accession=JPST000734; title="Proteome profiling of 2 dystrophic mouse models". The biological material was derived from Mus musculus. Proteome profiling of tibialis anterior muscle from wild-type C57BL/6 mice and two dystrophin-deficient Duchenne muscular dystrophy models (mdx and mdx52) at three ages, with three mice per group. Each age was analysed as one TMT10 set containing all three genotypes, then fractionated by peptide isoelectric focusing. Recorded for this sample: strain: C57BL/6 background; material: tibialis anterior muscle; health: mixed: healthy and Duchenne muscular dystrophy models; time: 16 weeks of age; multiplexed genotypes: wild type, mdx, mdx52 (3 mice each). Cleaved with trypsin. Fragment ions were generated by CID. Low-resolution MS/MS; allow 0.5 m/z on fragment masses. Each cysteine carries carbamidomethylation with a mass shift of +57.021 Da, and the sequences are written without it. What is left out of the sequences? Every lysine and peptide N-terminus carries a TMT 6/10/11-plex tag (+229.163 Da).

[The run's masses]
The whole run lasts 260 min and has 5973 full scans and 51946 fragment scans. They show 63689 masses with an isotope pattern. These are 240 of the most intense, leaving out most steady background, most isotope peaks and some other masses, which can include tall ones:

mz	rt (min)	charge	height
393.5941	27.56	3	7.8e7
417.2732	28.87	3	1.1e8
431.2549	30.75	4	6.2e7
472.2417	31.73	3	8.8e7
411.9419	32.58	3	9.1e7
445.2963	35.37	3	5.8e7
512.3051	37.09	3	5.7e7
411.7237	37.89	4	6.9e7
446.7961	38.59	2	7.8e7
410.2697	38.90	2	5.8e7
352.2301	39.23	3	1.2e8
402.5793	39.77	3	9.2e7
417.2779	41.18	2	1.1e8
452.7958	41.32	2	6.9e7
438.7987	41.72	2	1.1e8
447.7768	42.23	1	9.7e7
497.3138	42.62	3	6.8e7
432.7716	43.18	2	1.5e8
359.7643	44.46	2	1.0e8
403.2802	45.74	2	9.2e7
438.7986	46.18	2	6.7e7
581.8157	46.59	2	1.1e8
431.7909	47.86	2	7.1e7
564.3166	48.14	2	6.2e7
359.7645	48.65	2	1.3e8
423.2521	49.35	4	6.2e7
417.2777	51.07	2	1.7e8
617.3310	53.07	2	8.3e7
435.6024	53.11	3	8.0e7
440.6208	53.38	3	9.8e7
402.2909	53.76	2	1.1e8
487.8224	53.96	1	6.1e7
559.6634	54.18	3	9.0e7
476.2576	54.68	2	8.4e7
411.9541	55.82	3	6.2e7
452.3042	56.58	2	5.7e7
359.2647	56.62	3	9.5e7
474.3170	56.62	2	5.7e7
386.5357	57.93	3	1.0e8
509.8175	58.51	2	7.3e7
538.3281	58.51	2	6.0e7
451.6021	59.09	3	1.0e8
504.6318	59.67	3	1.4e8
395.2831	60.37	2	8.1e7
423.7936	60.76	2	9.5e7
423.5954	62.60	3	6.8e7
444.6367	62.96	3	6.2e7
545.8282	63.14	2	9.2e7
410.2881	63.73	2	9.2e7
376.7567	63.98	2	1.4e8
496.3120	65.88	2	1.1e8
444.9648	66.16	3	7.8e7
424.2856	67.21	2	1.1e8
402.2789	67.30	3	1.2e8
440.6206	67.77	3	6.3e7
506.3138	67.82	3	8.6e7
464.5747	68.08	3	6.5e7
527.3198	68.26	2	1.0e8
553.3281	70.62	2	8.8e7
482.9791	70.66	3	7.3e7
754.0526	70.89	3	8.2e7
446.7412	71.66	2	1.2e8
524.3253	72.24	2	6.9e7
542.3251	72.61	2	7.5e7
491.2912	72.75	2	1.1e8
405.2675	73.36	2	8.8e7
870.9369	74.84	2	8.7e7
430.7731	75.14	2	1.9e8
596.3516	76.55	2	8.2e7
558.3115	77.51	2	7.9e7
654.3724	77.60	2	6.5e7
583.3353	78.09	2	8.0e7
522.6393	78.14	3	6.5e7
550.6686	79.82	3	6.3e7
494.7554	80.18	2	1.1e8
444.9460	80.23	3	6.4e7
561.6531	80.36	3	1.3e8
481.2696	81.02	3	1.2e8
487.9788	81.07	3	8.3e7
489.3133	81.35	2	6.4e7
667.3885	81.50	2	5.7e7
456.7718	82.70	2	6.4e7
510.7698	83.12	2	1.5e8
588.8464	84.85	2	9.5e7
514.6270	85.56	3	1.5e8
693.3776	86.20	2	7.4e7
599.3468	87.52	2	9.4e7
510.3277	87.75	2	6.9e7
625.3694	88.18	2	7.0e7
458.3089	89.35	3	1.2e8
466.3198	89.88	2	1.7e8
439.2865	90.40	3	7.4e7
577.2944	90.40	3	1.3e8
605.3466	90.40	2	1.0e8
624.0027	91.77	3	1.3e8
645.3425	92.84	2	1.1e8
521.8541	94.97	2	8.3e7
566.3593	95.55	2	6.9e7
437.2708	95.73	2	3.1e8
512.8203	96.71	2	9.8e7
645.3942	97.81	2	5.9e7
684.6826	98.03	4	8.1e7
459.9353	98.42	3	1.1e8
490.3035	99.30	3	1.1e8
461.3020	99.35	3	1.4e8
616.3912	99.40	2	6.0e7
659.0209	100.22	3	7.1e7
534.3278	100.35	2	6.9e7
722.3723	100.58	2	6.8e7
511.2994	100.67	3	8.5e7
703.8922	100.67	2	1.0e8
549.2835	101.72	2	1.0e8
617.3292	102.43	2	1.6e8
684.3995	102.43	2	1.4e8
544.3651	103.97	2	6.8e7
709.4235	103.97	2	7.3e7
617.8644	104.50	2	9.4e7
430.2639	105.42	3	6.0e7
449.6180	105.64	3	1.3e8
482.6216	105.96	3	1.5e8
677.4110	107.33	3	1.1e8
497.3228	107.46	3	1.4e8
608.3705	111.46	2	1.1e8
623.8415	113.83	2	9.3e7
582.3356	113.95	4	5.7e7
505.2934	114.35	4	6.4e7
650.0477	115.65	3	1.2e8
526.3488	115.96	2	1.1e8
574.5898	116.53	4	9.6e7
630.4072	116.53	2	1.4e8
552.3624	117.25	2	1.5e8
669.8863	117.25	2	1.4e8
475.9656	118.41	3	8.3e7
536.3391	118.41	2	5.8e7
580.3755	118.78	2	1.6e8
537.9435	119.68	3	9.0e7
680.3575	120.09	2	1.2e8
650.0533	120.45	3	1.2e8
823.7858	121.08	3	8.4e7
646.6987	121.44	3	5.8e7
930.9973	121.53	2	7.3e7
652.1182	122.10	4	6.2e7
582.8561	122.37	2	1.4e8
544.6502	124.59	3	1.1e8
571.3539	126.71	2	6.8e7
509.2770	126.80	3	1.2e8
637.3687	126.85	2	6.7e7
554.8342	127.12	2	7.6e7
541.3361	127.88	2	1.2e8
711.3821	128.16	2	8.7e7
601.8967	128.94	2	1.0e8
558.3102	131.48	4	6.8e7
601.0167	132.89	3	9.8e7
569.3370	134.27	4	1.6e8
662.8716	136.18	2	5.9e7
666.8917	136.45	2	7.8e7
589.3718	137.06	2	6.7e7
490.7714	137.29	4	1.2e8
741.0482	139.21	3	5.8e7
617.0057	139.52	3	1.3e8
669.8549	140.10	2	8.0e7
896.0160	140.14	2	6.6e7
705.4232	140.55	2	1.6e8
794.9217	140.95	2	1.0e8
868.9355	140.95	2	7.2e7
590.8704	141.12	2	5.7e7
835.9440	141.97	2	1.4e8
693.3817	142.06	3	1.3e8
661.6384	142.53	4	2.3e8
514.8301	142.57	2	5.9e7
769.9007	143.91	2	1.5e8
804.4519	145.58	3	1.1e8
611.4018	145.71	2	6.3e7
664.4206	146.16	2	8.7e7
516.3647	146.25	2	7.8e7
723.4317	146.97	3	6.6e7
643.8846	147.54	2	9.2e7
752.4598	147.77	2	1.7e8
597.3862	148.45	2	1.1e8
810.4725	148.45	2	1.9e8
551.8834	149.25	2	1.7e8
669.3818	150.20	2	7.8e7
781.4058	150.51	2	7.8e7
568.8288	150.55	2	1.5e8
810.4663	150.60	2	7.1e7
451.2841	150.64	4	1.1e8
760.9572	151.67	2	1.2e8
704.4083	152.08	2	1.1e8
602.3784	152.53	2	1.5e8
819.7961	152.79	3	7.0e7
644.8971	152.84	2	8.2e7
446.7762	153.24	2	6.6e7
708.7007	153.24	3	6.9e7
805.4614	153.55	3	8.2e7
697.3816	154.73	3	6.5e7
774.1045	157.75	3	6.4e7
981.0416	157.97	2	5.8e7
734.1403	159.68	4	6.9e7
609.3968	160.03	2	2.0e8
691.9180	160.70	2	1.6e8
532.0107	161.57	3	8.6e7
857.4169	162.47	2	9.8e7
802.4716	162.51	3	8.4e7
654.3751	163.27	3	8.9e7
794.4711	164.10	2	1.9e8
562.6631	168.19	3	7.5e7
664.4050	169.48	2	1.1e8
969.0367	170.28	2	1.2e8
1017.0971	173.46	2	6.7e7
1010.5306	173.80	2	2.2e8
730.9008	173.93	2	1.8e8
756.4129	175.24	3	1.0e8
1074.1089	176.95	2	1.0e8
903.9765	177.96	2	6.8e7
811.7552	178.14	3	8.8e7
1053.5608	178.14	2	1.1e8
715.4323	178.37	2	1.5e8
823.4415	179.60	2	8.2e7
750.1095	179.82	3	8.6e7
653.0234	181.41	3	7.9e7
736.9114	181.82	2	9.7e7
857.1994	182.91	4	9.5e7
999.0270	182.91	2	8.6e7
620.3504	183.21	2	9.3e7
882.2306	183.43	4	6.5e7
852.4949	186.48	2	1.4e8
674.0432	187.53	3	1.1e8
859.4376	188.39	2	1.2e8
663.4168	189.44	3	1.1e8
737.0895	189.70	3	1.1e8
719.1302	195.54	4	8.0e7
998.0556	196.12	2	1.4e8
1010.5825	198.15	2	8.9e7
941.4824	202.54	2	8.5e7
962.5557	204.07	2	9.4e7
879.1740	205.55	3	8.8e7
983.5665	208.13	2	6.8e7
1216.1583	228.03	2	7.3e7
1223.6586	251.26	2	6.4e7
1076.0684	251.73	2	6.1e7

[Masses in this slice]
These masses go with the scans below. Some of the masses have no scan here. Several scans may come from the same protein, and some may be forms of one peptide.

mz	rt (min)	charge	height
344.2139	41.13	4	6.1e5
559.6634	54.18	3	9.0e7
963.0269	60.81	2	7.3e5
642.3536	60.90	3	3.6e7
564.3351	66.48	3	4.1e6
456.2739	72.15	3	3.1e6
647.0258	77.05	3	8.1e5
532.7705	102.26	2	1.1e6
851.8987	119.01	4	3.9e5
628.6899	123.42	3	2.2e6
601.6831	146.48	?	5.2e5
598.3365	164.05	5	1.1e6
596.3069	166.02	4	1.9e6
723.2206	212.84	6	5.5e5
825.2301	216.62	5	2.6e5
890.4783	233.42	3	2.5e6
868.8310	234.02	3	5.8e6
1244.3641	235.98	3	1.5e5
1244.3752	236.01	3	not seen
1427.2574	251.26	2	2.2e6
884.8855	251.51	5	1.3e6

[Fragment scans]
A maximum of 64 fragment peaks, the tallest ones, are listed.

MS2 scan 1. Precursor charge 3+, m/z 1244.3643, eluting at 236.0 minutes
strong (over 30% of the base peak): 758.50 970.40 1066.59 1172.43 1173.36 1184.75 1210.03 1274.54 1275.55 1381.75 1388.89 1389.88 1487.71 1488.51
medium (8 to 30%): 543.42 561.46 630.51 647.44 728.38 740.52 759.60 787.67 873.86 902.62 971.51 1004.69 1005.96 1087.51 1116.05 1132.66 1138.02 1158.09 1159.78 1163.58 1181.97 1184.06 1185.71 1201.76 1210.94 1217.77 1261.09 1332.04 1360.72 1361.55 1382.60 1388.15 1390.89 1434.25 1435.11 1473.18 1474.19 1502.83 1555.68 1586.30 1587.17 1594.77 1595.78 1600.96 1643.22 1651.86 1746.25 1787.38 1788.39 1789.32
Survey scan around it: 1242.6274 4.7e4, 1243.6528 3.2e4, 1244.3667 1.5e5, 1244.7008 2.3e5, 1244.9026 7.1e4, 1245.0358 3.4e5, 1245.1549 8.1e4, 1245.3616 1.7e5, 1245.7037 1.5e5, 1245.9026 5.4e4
Sequence: ELASQPDVDGFLVGGASLKPE(+14.02)FVDIINAK
Estimated confidence: moderate, 80%
Next best: other (very low, 20%)
From: Triosephosphate isomerase (Tpi1, P17751), if the peptide is right
Marked peaks: 561.46 (y3); 787.67 (y5); 902.62 (y6); 1388.89 (y10); 1746.25 (y11); 873.86 (y11 2+); 1066.59 (y16 2+); 1116.05 (y17 2+); 1274.54 (y20 2+); 1332.04 (y21 2+); 1381.75 (y22 2+); 1487.71 (y24 2+); 1087.51 (y27 3+); 543.42 (b3); 630.51 (b4); 758.50 (b5); 1184.75 (b9); 1600.96 (b13); 1473.18 (b24 2+); 1643.22 (b27 2+); 740.52 (b5-H2O); 1172.43 (y18 2+ or b19 2+); 759.60 (b5 iso1); 1185.71 (b9 iso1); 1389.88 (y10 iso1)

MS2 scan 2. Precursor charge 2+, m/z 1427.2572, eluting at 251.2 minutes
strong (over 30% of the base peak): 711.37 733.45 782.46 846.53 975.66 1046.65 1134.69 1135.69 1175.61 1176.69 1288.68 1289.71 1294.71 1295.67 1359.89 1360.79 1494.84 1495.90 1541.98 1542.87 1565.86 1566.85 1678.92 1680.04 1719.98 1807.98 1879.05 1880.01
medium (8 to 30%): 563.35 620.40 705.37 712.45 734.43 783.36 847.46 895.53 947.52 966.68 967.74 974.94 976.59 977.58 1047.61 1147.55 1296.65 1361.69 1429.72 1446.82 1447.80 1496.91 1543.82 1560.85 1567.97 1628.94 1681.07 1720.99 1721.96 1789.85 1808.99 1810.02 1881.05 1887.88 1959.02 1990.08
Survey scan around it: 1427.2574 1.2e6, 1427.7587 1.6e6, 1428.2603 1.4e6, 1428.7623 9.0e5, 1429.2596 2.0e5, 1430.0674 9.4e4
Sequence: FGEGLLEAELASLCPAAIAPYYLR
Estimated confidence: very high, 99%
From: Heat shock protein beta-6 (Hspb6, Q5EBG6)
Marked peaks: 711.37 (y5); 782.46 (y6); 895.53 (y7); 966.68 (y8); 1134.69 (y10); 1294.71 (y11); 1494.84 (y13); 1565.86 (y14); 1678.92 (y15); 1807.98 (y16); 1879.05 (y17); 563.35 (b3); 620.40 (b4); 733.45 (b5); 846.53 (b6); 975.66 (b7); 1046.65 (b8); 1175.61 (b9); 1288.68 (b10); 1359.89 (b11); 1446.82 (b12); 1719.98 (b14); 1887.88 (b16); 1959.02 (b17); 1990.08 (y18-H2O); 705.37 (a5); 947.52 (a7); 712.45 (y5 iso1); 734.43 (b5 iso1); 783.36 (y6 iso1); 847.46 (b6 iso1); 967.74 (y8 iso1); 976.59 (b7 iso1); 1047.61 (b8 iso1); 1135.69 (y10 iso1); 1176.69 (b9 iso1); 1289.71 (b10 iso1); 1295.67 (y11 iso1); 1360.79 (b11 iso1); 1447.80 (b12 iso1); 1495.90 (y13 iso1); 1566.85 (y14 iso1); 1680.04 (y15 iso1); 1720.99 (b14 iso1); 1808.99 (y16 iso1); 1880.01 (y17 iso1)

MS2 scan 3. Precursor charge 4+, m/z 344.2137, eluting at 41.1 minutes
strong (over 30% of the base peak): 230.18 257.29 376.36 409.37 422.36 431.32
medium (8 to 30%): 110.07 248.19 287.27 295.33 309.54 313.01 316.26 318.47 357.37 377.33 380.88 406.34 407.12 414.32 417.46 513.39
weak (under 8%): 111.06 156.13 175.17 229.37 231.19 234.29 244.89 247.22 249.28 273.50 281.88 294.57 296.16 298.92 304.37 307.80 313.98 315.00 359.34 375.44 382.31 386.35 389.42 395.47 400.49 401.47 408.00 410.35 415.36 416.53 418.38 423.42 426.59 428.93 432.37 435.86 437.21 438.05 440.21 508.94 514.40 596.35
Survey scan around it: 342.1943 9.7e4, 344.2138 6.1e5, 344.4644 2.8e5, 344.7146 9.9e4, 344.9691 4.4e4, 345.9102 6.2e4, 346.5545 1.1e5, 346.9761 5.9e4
Sequence: VPSPPPGHK
Estimated confidence: low, 45%
Next best: other (low, 55%)
From: DNA topoisomerase 1 (Top1, Q04750), if the peptide is right
Marked peaks: 376.36 (y1); 422.36 (b7-H2O 2+); 257.29 (y2 2+ or b3 2+); 431.32 (y6 2+ or b7 2+); 513.39 (y2 or b3); 110.07 (immonium H); 377.33 (y1 iso1)

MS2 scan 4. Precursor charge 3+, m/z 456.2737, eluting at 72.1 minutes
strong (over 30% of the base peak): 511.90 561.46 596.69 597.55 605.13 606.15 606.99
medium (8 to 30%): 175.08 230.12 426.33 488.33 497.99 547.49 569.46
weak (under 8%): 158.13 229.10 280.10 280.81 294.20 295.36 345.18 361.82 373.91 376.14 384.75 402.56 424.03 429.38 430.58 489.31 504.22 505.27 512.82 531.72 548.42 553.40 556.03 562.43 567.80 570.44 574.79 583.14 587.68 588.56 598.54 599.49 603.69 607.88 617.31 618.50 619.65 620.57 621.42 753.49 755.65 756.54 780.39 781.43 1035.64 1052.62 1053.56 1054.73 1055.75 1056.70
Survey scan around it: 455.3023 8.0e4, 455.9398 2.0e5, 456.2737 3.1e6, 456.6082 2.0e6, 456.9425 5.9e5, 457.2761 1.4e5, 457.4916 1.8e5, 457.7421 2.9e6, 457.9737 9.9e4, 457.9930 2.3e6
Sequence: KYEE(+14.02)VAR
Estimated confidence: high, 85%
Next best: other (very low, 15%)
From: Tropomyosin beta chain (Tpm2, P58774) (or a close relative)
Marked peaks: 175.08 (y1); 345.18 (y3); 488.33 (y4); 617.31 (y5); 780.39 (y6); 294.20 (b1 2+); 511.90 (b4 2+); 561.46 (b5 2+); 596.69 (b6 2+); 158.13 (y1-NH3); 229.10 (y2-NH3); 489.31 (y4 iso1)

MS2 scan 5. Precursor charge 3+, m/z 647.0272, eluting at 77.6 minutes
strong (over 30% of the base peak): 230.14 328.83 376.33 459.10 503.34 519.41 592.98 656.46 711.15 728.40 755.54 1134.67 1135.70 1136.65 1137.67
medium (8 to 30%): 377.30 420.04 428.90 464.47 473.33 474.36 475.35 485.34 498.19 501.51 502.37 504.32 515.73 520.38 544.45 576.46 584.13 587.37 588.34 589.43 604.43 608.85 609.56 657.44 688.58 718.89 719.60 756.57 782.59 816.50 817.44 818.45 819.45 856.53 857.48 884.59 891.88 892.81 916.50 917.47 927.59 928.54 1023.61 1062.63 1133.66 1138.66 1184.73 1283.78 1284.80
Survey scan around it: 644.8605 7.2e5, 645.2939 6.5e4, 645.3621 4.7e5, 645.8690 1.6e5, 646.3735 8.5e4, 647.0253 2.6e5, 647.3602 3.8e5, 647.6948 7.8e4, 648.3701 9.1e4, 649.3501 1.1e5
Sequence: TATPQQAQEVHE(+14.02)K
Estimated confidence: high, 90%
From: Triosephosphate isomerase (Tpi1, P17751)
Marked peaks: 376.33 (y1); 519.41 (y2); 656.46 (y3); 328.83 (y3 2+); 755.54 (y4); 884.59 (y5); 718.89 (y10 2+); 503.34 (b3); 728.40 (b5); 856.53 (b6); 428.90 (b6 2+); 927.59 (b7); 464.47 (b7 2+); 1184.73 (b9); 592.98 (b9 2+); 1283.78 (b10); 711.15 (b11 2+); 782.59 (b12 2+); 485.34 (b3-H2O); 420.04 (b6-H2O 2+); 475.35 (a3); 377.30 (y1 iso1); 504.32 (b3 iso1); 520.38 (y2 iso1); 657.44 (y3 iso1); 756.57 (y4 iso1); 857.48 (b6 iso1); 928.54 (b7 iso1); 1284.80 (b10 iso1)

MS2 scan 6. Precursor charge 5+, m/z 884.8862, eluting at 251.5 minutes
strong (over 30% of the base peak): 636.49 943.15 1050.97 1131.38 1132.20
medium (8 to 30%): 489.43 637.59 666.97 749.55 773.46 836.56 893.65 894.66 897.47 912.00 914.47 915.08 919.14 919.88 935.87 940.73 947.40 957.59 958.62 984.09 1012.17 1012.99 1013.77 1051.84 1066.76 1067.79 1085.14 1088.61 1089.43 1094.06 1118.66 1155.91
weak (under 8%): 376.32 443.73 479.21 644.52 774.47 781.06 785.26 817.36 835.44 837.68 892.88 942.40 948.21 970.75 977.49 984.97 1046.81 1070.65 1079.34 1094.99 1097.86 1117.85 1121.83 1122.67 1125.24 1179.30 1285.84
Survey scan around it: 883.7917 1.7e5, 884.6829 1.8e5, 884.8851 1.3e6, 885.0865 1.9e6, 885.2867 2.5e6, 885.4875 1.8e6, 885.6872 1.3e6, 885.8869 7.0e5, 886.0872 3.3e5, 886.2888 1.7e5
Sequence: DLADELALVDVMEDKLKGEMMDLQHGSLFLK
Estimated confidence: very high, 99%
From: L-lactate dehydrogenase A chain (Ldha, P06151)
Marked peaks: 376.32 (y1); 489.43 (y2); 636.49 (y3); 749.55 (y4); 836.56 (y5); 893.65 (y6); 644.52 (b4); 773.46 (b5); 957.59 (b7); 1070.65 (b8); 1050.97 (b22 3+); 1131.38 (b24 3+); 637.59 (y3 iso1); 774.47 (b5 iso1); 837.68 (y5 iso1); 894.66 (y6 iso1); 958.62 (b7 iso1)

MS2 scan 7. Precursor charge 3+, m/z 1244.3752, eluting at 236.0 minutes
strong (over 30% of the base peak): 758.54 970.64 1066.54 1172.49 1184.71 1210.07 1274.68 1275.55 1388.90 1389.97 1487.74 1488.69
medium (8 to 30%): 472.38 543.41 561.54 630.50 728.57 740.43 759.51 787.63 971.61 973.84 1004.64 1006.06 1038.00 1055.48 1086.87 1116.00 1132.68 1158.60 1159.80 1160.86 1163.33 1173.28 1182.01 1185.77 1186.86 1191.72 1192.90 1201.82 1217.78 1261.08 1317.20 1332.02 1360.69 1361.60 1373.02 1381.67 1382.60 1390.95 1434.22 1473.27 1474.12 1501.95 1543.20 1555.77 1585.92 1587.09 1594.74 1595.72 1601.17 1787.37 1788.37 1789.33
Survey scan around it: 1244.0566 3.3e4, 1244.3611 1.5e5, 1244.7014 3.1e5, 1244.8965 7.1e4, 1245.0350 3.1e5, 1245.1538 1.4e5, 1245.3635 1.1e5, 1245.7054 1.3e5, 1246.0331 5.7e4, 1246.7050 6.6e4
Sequence: ELASQPDVDGFLVGGASLKPE(+14.02)FVDIINAK
Estimated confidence: moderate, 65%
Next best: ELASQPDVDGFLVGGASLKPEFVD(+14.02)IINAK (very low, 20%); other (very low, 15%)
The doubt is over which residue is modified.
From: Triosephosphate isomerase (Tpi1, P17751)
Marked peaks (first sequence): 561.54 (y3); 787.63 (y5); 1388.90 (y10); 973.84 (y13 2+); 1038.00 (y15 2+); 1066.54 (y16 2+); 1116.00 (y17 2+); 1274.68 (y20 2+); 1332.02 (y21 2+); 1381.67 (y22 2+); 1487.74 (y24 2+); 472.38 (b2); 543.41 (b3); 630.50 (b4); 758.54 (b5); 970.64 (b7); 1184.71 (b9); 1501.95 (b12); 1473.27 (b24 2+); 1585.92 (b26 2+); 740.43 (b5-H2O); 1163.33 (b19-H2O 2+ or y18-H2O 2+); 1172.49 (y18 2+ or b19 2+); 759.51 (b5 iso1); 971.61 (b7 iso1); 1185.77 (b9 iso1); 1389.97 (y10 iso1)

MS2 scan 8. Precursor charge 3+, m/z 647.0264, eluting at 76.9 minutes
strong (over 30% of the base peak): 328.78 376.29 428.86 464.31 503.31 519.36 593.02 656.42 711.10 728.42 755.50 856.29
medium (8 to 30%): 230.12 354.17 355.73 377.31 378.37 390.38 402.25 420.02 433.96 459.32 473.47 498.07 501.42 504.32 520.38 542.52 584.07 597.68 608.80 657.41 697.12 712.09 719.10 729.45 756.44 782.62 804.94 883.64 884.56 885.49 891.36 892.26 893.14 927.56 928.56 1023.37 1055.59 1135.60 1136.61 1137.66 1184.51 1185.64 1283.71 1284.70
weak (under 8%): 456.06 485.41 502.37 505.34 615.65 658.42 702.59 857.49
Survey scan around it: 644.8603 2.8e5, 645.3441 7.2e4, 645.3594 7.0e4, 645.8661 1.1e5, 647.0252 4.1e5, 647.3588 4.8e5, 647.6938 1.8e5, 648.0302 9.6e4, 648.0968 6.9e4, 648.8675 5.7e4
Same precursor as scan 5. Recurring here: scan 5's b12 2+, y1, y2, y3, y3 2+, y4, y5 and y10 2+.
Sequence: TATPQQAQEVHE(+14.02)K
Estimated confidence: high, 90%
From: Triosephosphate isomerase (Tpi1, P17751)
Marked peaks: 376.29 (y1); 519.36 (y2); 656.42 (y3); 328.78 (y3 2+); 755.50 (y4); 378.37 (y4 2+); 884.56 (y5); 542.52 (y7 2+); 719.10 (y10 2+); 804.94 (y12 2+); 402.25 (b2); 503.31 (b3); 728.42 (b5); 428.86 (b6 2+); 927.56 (b7); 464.31 (b7 2+); 1055.59 (b8); 1184.51 (b9); 593.02 (b9 2+); 1283.71 (b10); 711.10 (b11 2+); 782.62 (b12 2+); 501.42 (y2-H2O); 485.41 (b3-H2O); 584.07 (b9-H2O 2+); 377.31 (y1 iso1); 504.32 (b3 iso1); 520.38 (y2 iso1); 657.41 (y3 iso1); 729.45 (b5 iso1); 756.44 (y4 iso1); 885.49 (y5 iso1); 928.56 (b7 iso1); 1185.64 (b9 iso1); 1284.70 (b10 iso1)

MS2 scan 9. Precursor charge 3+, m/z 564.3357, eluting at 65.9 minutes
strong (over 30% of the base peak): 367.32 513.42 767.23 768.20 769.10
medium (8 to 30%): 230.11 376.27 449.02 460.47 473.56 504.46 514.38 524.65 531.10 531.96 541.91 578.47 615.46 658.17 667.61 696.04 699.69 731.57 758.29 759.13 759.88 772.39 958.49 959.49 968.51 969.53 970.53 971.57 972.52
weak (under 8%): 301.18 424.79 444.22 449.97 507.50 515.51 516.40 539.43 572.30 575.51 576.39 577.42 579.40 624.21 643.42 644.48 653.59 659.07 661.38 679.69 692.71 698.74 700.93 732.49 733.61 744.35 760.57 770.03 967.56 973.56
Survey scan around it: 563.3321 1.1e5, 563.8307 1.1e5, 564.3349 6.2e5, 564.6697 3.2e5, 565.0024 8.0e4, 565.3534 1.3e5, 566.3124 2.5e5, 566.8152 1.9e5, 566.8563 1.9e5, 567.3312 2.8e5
Sequence: AE(+14.02)QAEADKK
Estimated confidence: high, 90%
From: Tropomyosin beta chain (Tpm2, P58774) (or a close relative)
Marked peaks: 376.27 (y1); 367.32 (y2 2+); 424.79 (y3 2+); 460.47 (y4 2+); 524.65 (y5 2+); 696.04 (y8 2+); 301.18 (b1); 444.22 (b2); 572.30 (b3); 643.42 (b4); 772.39 (b5); 958.49 (b7); 658.17 (b8 2+); 959.49 (b7 iso1)

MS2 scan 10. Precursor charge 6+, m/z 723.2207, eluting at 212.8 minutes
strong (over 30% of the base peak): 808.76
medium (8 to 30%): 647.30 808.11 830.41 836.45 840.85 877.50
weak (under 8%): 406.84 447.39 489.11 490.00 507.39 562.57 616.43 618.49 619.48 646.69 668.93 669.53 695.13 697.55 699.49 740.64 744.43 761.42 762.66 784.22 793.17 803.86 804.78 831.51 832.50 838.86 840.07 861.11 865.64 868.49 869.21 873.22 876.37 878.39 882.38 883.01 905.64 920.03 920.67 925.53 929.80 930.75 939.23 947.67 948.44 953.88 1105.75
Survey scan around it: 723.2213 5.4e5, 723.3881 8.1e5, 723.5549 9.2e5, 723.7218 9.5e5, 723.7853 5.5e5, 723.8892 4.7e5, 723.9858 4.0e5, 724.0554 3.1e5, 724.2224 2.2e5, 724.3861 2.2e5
Sequence: no reliable match

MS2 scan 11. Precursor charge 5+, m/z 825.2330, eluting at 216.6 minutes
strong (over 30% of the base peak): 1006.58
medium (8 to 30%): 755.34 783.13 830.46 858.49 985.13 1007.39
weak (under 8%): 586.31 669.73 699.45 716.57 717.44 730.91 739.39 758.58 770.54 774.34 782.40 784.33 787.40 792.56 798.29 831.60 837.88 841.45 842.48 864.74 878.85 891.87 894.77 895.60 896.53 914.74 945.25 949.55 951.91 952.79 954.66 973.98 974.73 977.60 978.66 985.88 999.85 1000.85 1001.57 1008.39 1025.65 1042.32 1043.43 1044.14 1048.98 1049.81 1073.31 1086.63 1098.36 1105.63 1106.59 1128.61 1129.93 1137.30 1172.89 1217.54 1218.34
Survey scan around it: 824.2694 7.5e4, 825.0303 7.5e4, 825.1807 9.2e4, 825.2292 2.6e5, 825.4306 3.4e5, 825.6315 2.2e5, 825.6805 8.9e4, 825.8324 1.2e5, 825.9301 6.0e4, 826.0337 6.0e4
Sequence: unassigned

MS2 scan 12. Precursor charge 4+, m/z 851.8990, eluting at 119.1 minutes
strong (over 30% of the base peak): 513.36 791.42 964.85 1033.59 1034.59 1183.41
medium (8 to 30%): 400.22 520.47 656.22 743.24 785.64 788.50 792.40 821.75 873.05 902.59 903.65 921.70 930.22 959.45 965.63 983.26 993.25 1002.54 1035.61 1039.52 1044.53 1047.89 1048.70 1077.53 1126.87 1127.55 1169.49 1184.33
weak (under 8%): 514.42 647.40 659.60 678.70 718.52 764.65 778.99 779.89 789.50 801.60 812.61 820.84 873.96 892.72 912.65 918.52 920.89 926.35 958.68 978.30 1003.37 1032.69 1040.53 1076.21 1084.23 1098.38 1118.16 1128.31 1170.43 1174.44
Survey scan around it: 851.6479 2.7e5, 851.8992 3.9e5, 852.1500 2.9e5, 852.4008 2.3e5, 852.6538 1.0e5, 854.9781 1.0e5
Sequence: GTCVAAEDQRPIN(+0.98)YCETGLHNCDIPQR
Estimated confidence: moderate, 75%
Next best: GTCVAAEDQ(+0.98)RPINYCETGLHNCDIPQR (very low, 15%)
The doubt is over which residue is modified.
From: Nidogen-1 (Nid1, P10493)
Marked peaks (first sequence): 400.22 (y3); 513.36 (y4); 788.50 (y6); 902.59 (y7); 1039.52 (y8); 1044.53 (y17 2+); 647.40 (b4); 718.52 (b5); 918.52 (b7); 1033.59 (b8); 659.60 (b10 2+); 764.65 (b12 2+); 1047.89 (b16 2+); 1183.41 (b19 2+); 964.85 (b23 3+); 520.47 (y8 2+ or a3); 791.42 (y19 3+ or y13-H2O 2+); 514.42 (y4 iso1); 1034.59 (b8 iso1); 1040.53 (y8 iso1)

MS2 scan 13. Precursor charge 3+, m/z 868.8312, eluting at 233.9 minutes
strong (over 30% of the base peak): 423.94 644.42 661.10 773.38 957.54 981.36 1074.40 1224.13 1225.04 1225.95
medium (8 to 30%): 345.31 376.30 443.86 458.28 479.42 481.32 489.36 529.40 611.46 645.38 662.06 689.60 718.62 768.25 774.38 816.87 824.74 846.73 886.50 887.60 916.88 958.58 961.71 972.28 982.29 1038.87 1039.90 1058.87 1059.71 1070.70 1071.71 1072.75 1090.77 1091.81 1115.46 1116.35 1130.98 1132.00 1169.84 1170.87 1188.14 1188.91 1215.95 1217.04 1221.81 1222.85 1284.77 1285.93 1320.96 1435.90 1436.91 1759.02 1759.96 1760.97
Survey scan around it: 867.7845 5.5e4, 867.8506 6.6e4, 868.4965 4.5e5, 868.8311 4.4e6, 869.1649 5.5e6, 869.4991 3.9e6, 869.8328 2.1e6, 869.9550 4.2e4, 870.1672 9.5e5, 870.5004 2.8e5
Relative to scan 6, this peptide measures about 1815.92 Da lighter. Shared peaks include scan 6's b4, b5, b7, b8, y1 and y2.
Sequence: DLADELALVDVMEDKLK
Estimated confidence: very high, 99%
From: L-lactate dehydrogenase A chain (Ldha, P06151)
Marked peaks: 376.30 (y1); 489.36 (y2); 846.73 (y3); 423.94 (y3 2+); 961.71 (y4); 1090.77 (y5); 1221.81 (y6); 1320.96 (y7); 661.10 (y7 2+); 1435.90 (y8); 718.62 (y8 2+); 768.25 (y9 2+); 824.74 (y10 2+); 916.88 (y12 2+); 981.36 (y13 2+); 1038.87 (y14 2+); 1074.40 (y15 2+); 1130.98 (y16 2+); 345.31 (b1); 458.28 (b2); 529.40 (b3); 644.42 (b4); 773.38 (b5); 886.50 (b6); 957.54 (b7); 1070.70 (b8); 1169.84 (b9); 1284.77 (b10); 1759.02 (b14); 1058.87 (b15 2+); 1115.46 (b16 2+); 972.28 (y13-H2O 2+); 479.42 (y8 3+ or b7 2+); 611.46 (y6 2+ or y12 3+); 645.38 (b4 iso1); 774.38 (b5 iso1); 887.60 (b6 iso1); 958.58 (b7 iso1); 1071.71 (b8 iso1); 1091.81 (y5 iso1); 1170.87 (b9 iso1); 1222.85 (y6 iso1); 1285.93 (b10 iso1); 1436.91 (y8 iso1); 1759.96 (b14 iso1)

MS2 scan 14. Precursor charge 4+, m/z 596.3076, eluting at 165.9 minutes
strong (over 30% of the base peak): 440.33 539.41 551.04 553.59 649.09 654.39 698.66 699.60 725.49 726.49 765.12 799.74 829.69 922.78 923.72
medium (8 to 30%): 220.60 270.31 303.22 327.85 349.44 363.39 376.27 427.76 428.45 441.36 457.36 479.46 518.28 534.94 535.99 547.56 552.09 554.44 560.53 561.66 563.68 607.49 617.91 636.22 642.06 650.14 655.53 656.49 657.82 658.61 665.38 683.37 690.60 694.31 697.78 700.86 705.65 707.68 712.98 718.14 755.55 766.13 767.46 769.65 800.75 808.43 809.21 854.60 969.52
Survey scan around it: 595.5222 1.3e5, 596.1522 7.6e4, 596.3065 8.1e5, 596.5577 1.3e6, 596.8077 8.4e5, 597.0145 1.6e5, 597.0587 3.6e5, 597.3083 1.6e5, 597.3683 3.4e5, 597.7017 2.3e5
Sequence: LNMHPYDLTVDSLDVHAGR
Estimated confidence: very high, 99%
From: AMP deaminase 1 (Ampd1, Q3V1D3)
Marked peaks: 303.22 (y3); 440.33 (y4); 539.41 (y5); 270.31 (y5 2+); 654.39 (y6); 327.85 (y6 2+); 767.46 (y7); 854.60 (y8); 427.76 (y8 2+); 969.52 (y9); 534.94 (y10 2+); 642.06 (y12 2+); 829.69 (y15 2+); 553.59 (y15 3+); 457.36 (b2); 725.49 (b4); 363.39 (b4 2+); 551.04 (b7 2+); 607.49 (b8 2+); 657.82 (b9 2+); 707.68 (b10 2+); 765.12 (b11 2+); 808.43 (b12 2+); 922.78 (b14 2+); 649.09 (b9-H2O 2+); 441.36 (y4 iso1); 655.53 (y6 iso1); 726.49 (b4 iso1)

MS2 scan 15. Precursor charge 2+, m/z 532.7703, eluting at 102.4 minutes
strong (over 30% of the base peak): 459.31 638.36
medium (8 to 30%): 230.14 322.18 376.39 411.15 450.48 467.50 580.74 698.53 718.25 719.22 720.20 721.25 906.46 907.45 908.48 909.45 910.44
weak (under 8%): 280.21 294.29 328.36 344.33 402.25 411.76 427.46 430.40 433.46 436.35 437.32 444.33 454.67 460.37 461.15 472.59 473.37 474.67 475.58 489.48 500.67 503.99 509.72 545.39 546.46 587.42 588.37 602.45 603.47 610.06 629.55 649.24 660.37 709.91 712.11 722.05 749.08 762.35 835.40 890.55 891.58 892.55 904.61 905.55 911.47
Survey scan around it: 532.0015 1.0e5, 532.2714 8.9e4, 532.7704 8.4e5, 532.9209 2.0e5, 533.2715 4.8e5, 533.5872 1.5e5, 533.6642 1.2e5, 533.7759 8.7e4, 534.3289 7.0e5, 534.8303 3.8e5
Sequence: no peptide assigned

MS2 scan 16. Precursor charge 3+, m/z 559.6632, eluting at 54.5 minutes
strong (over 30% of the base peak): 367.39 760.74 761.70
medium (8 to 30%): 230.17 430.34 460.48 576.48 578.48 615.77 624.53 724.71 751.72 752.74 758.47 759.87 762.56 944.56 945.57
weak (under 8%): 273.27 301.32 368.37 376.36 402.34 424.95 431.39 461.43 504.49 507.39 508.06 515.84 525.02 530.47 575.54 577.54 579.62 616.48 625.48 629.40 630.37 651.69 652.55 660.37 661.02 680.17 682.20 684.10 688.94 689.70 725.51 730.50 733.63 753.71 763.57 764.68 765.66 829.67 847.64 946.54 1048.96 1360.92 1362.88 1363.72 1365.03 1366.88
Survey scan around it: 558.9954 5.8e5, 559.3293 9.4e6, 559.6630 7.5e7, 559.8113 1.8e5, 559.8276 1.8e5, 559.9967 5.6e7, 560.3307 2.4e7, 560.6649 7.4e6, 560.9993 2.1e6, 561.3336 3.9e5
Against scan 9, the neutral mass is about 14.02 Da lighter. Shared peaks include that scan's b1, y1, y2 2+, y3 2+, y4 2+ and y5 2+. Moved by the same mass, divided by the ion's charge: scan 9's b2 to 430.34, b4 to 629.40, b5 to 758.47, b7 to 944.56, y8 2+ to 688.94.
Sequence: AEQAEADKK
Estimated confidence: very high, 99%
From: Tropomyosin beta chain (Tpm2, P58774) (or a close relative)
Marked peaks: 376.36 (y1); 733.63 (y2); 367.39 (y2 2+); 424.95 (y3 2+); 460.48 (y4 2+); 525.02 (y5 2+); 624.53 (y7 2+); 688.94 (y8 2+); 301.32 (b1); 430.34 (b2); 629.40 (b4); 758.47 (b5); 829.67 (b6); 944.56 (b7); 651.69 (b8 2+); 402.34 (a2); 615.77 (y7-H2O 2+ or y7-NH3 2+); 431.39 (b2 iso1); 630.37 (b4 iso1); 945.57 (b7 iso1)

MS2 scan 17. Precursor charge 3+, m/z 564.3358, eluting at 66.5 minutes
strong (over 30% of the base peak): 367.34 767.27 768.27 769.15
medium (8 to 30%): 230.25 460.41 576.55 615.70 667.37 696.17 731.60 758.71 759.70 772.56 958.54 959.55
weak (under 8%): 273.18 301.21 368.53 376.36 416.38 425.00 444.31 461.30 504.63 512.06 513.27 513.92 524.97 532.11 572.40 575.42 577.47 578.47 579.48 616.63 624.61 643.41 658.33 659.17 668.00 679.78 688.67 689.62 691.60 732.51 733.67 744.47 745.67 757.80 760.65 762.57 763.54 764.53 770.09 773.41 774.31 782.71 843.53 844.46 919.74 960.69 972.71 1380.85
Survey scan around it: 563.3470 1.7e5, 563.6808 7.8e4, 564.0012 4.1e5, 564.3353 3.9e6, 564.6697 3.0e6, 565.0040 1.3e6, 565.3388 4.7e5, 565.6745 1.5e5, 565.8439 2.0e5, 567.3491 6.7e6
The same precursor as scan 9. Shared peaks include scan 9's b7, b8 2+, y1, y2 2+, y3 2+, y4 2+, y5 2+ and y8 2+.
Sequence: AE(+14.02)QAEADKK
Estimated confidence: high, 90%
From: Tropomyosin beta chain (Tpm2, P58774) (or a close relative)
Marked peaks: 376.36 (y1); 733.67 (y2); 367.34 (y2 2+); 425.00 (y3 2+); 919.74 (y4); 460.41 (y4 2+); 524.97 (y5 2+); 624.61 (y7 2+); 696.17 (y8 2+); 301.21 (b1); 444.31 (b2); 572.40 (b3); 643.41 (b4); 772.56 (b5); 843.53 (b6); 958.54 (b7); 658.33 (b8 2+); 615.70 (y7-H2O 2+); 273.18 (a1); 416.38 (a2); 773.41 (b5 iso1); 959.55 (b7 iso1)

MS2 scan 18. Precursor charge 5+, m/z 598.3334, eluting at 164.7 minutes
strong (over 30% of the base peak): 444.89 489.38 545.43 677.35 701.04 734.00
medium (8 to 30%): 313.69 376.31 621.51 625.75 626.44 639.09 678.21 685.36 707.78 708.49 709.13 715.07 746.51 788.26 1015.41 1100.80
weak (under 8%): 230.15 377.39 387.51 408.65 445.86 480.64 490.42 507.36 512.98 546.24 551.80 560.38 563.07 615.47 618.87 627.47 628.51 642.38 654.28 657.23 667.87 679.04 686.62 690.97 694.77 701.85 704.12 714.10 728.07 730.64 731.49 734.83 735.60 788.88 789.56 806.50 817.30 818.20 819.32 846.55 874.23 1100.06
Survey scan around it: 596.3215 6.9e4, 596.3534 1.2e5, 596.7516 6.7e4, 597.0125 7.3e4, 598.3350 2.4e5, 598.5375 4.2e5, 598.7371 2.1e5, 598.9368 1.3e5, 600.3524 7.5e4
Sequence: KGEDPFRTEDLPANLGYHLK
Estimated confidence: very high, 99%
From: AMP deaminase 1 (Ampd1, Q3V1D3)
Marked peaks: 376.31 (y1); 489.38 (y2); 626.44 (y3); 789.56 (y4); 846.55 (y5); 621.51 (y9 2+); 701.04 (y16 3+); 444.89 (b4 2+); 545.43 (b10 3+); 874.23 (b11 2+); 639.09 (b13 3+); 1015.41 (b14 2+); 677.35 (b14 3+); 715.07 (b15 3+); 734.00 (b16 3+); 788.26 (b17 3+); 313.69 (y3 2+ or b2-H2O 2+); 377.39 (y1 iso1); 490.42 (y2 iso1)

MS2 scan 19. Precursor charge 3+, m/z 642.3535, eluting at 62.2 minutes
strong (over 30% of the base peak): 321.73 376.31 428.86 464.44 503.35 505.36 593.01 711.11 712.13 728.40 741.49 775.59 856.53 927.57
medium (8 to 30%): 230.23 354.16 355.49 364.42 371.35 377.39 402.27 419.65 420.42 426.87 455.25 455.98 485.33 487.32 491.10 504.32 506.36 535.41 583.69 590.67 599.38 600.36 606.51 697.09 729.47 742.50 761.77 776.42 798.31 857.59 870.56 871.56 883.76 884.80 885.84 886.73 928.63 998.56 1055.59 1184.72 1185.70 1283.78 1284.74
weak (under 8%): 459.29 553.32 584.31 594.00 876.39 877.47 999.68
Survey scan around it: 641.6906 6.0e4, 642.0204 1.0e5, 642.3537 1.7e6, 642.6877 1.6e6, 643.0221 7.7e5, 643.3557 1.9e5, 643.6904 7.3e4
Relative to scan 8, the neutral mass is about 14.02 Da lighter. The peaks in common include scan 8's b7, b7 2+, b8, b9, b9 2+, b10, b11 2+ and y1. Shifted by that mass, divided by the ion's charge: that scan's b12 2+ to 775.59, y2 to 505.36, y3 2+ to 321.73, y4 to 741.49, y4 2+ to 371.35.
Sequence: TATPQQAQEVHEK
Estimated confidence: very high, 99%
From: Triosephosphate isomerase (Tpi1, P17751)
Marked peaks: 376.31 (y1); 505.36 (y2); 321.73 (y3 2+); 741.49 (y4); 371.35 (y4 2+); 870.56 (y5); 998.56 (y6); 535.41 (y7 2+); 599.38 (y8 2+); 712.13 (y10 2+); 798.31 (y12 2+); 402.27 (b2); 503.35 (b3); 728.40 (b5); 856.53 (b6); 428.86 (b6 2+); 927.57 (b7); 464.44 (b7 2+); 1055.59 (b8); 1184.72 (b9); 593.01 (b9 2+); 1283.78 (b10); 711.11 (b11 2+); 775.59 (b12 2+); 487.32 (y2-H2O); 485.33 (b3-H2O); 455.25 (b7-H2O 2+); 377.39 (y1 iso1); 504.32 (b3 iso1); 506.36 (y2 iso1); 729.47 (b5 iso1); 742.50 (y4 iso1); 857.59 (b6 iso1); 871.56 (y5 iso1); 928.63 (b7 iso1); 1185.70 (b9 iso1); 1284.74 (b10 iso1)

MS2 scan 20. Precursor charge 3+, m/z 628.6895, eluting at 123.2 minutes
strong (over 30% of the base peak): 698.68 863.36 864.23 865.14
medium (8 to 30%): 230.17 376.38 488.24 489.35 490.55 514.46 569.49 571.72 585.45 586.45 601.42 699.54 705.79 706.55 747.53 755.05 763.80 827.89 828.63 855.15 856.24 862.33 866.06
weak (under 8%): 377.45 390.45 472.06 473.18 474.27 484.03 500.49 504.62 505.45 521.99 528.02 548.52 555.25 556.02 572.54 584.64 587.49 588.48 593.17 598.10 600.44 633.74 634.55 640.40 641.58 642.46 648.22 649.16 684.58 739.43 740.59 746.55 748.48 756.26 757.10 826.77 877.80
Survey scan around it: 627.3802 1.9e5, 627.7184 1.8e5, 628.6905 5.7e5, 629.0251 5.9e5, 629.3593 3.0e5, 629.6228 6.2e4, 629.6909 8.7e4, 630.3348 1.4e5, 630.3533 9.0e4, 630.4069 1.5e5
Sequence: unknown

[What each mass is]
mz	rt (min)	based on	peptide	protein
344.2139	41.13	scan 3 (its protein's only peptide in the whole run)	VPSPPPGHK (only a guess)	Top1, if the peptide is right (rests on one peptide)
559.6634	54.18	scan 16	AEQAEADKK	Tpm2 (or a close relative)
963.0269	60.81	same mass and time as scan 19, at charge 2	TATPQQAQEVHEK	Tpi1
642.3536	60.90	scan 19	TATPQQAQEVHEK	Tpi1
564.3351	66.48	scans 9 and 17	AE(+14.02)QAEADKK	Tpm2 (or a close relative)
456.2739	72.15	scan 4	KYEE(+14.02)VAR	Tpm2 (or a close relative)
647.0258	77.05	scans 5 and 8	TATPQQAQEVHE(+14.02)K	Tpi1
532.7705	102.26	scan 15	not assigned	-
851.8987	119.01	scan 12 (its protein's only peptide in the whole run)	GTCVAAEDQRPIN(+0.98)YCETGLHNCDIPQR (site uncertain)	Nid1 (rests on one peptide)
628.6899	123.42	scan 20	not assigned	-
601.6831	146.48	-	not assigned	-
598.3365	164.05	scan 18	KGEDPFRTEDLPANLGYHLK	Ampd1
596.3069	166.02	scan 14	LNMHPYDLTVDSLDVHAGR	Ampd1
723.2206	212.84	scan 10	not assigned	-
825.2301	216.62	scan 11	not assigned	-
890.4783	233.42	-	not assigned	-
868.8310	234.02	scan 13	DLADELALVDVMEDKLK	Ldha
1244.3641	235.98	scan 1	ELASQPDVDGFLVGGASLKPE(+14.02)FVDIINAK (uncertain)	Tpi1, if the peptide is right
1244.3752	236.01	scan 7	ELASQPDVDGFLVGGASLKPE(+14.02)FVDIINAK (site uncertain)	Tpi1
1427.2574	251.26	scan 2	FGEGLLEAELASLCPAAIAPYYLR	Hspb6
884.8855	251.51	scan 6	DLADELALVDVMEDKLKGEMMDLQHGSLFLK	Ldha

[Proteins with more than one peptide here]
- Scans 4, 9, 16 and 17: 2 peptides of Tropomyosin beta chain (Tpm2, P58774). These scans cover residues 22-30 and 161-167 of its 284 residues. Each could also come from a close relative.
- Scans 5, 7, 8 and 19: 2 peptides of Triosephosphate isomerase (Tpi1, P17751). These scans cover residues 176-188 and 220-248 of its 249 residues. Scan 1 may belong here too.
- Scans 6 and 13: 2 peptides of L-lactate dehydrogenase A chain (Ldha, P06151). These scans cover residues 43-73 of its 332 residues.
- Scans 14 and 18: 2 peptides of AMP deaminase 1 (Ampd1, Q3V1D3). These scans cover residues 188-207 and 346-364 of its 745 residues.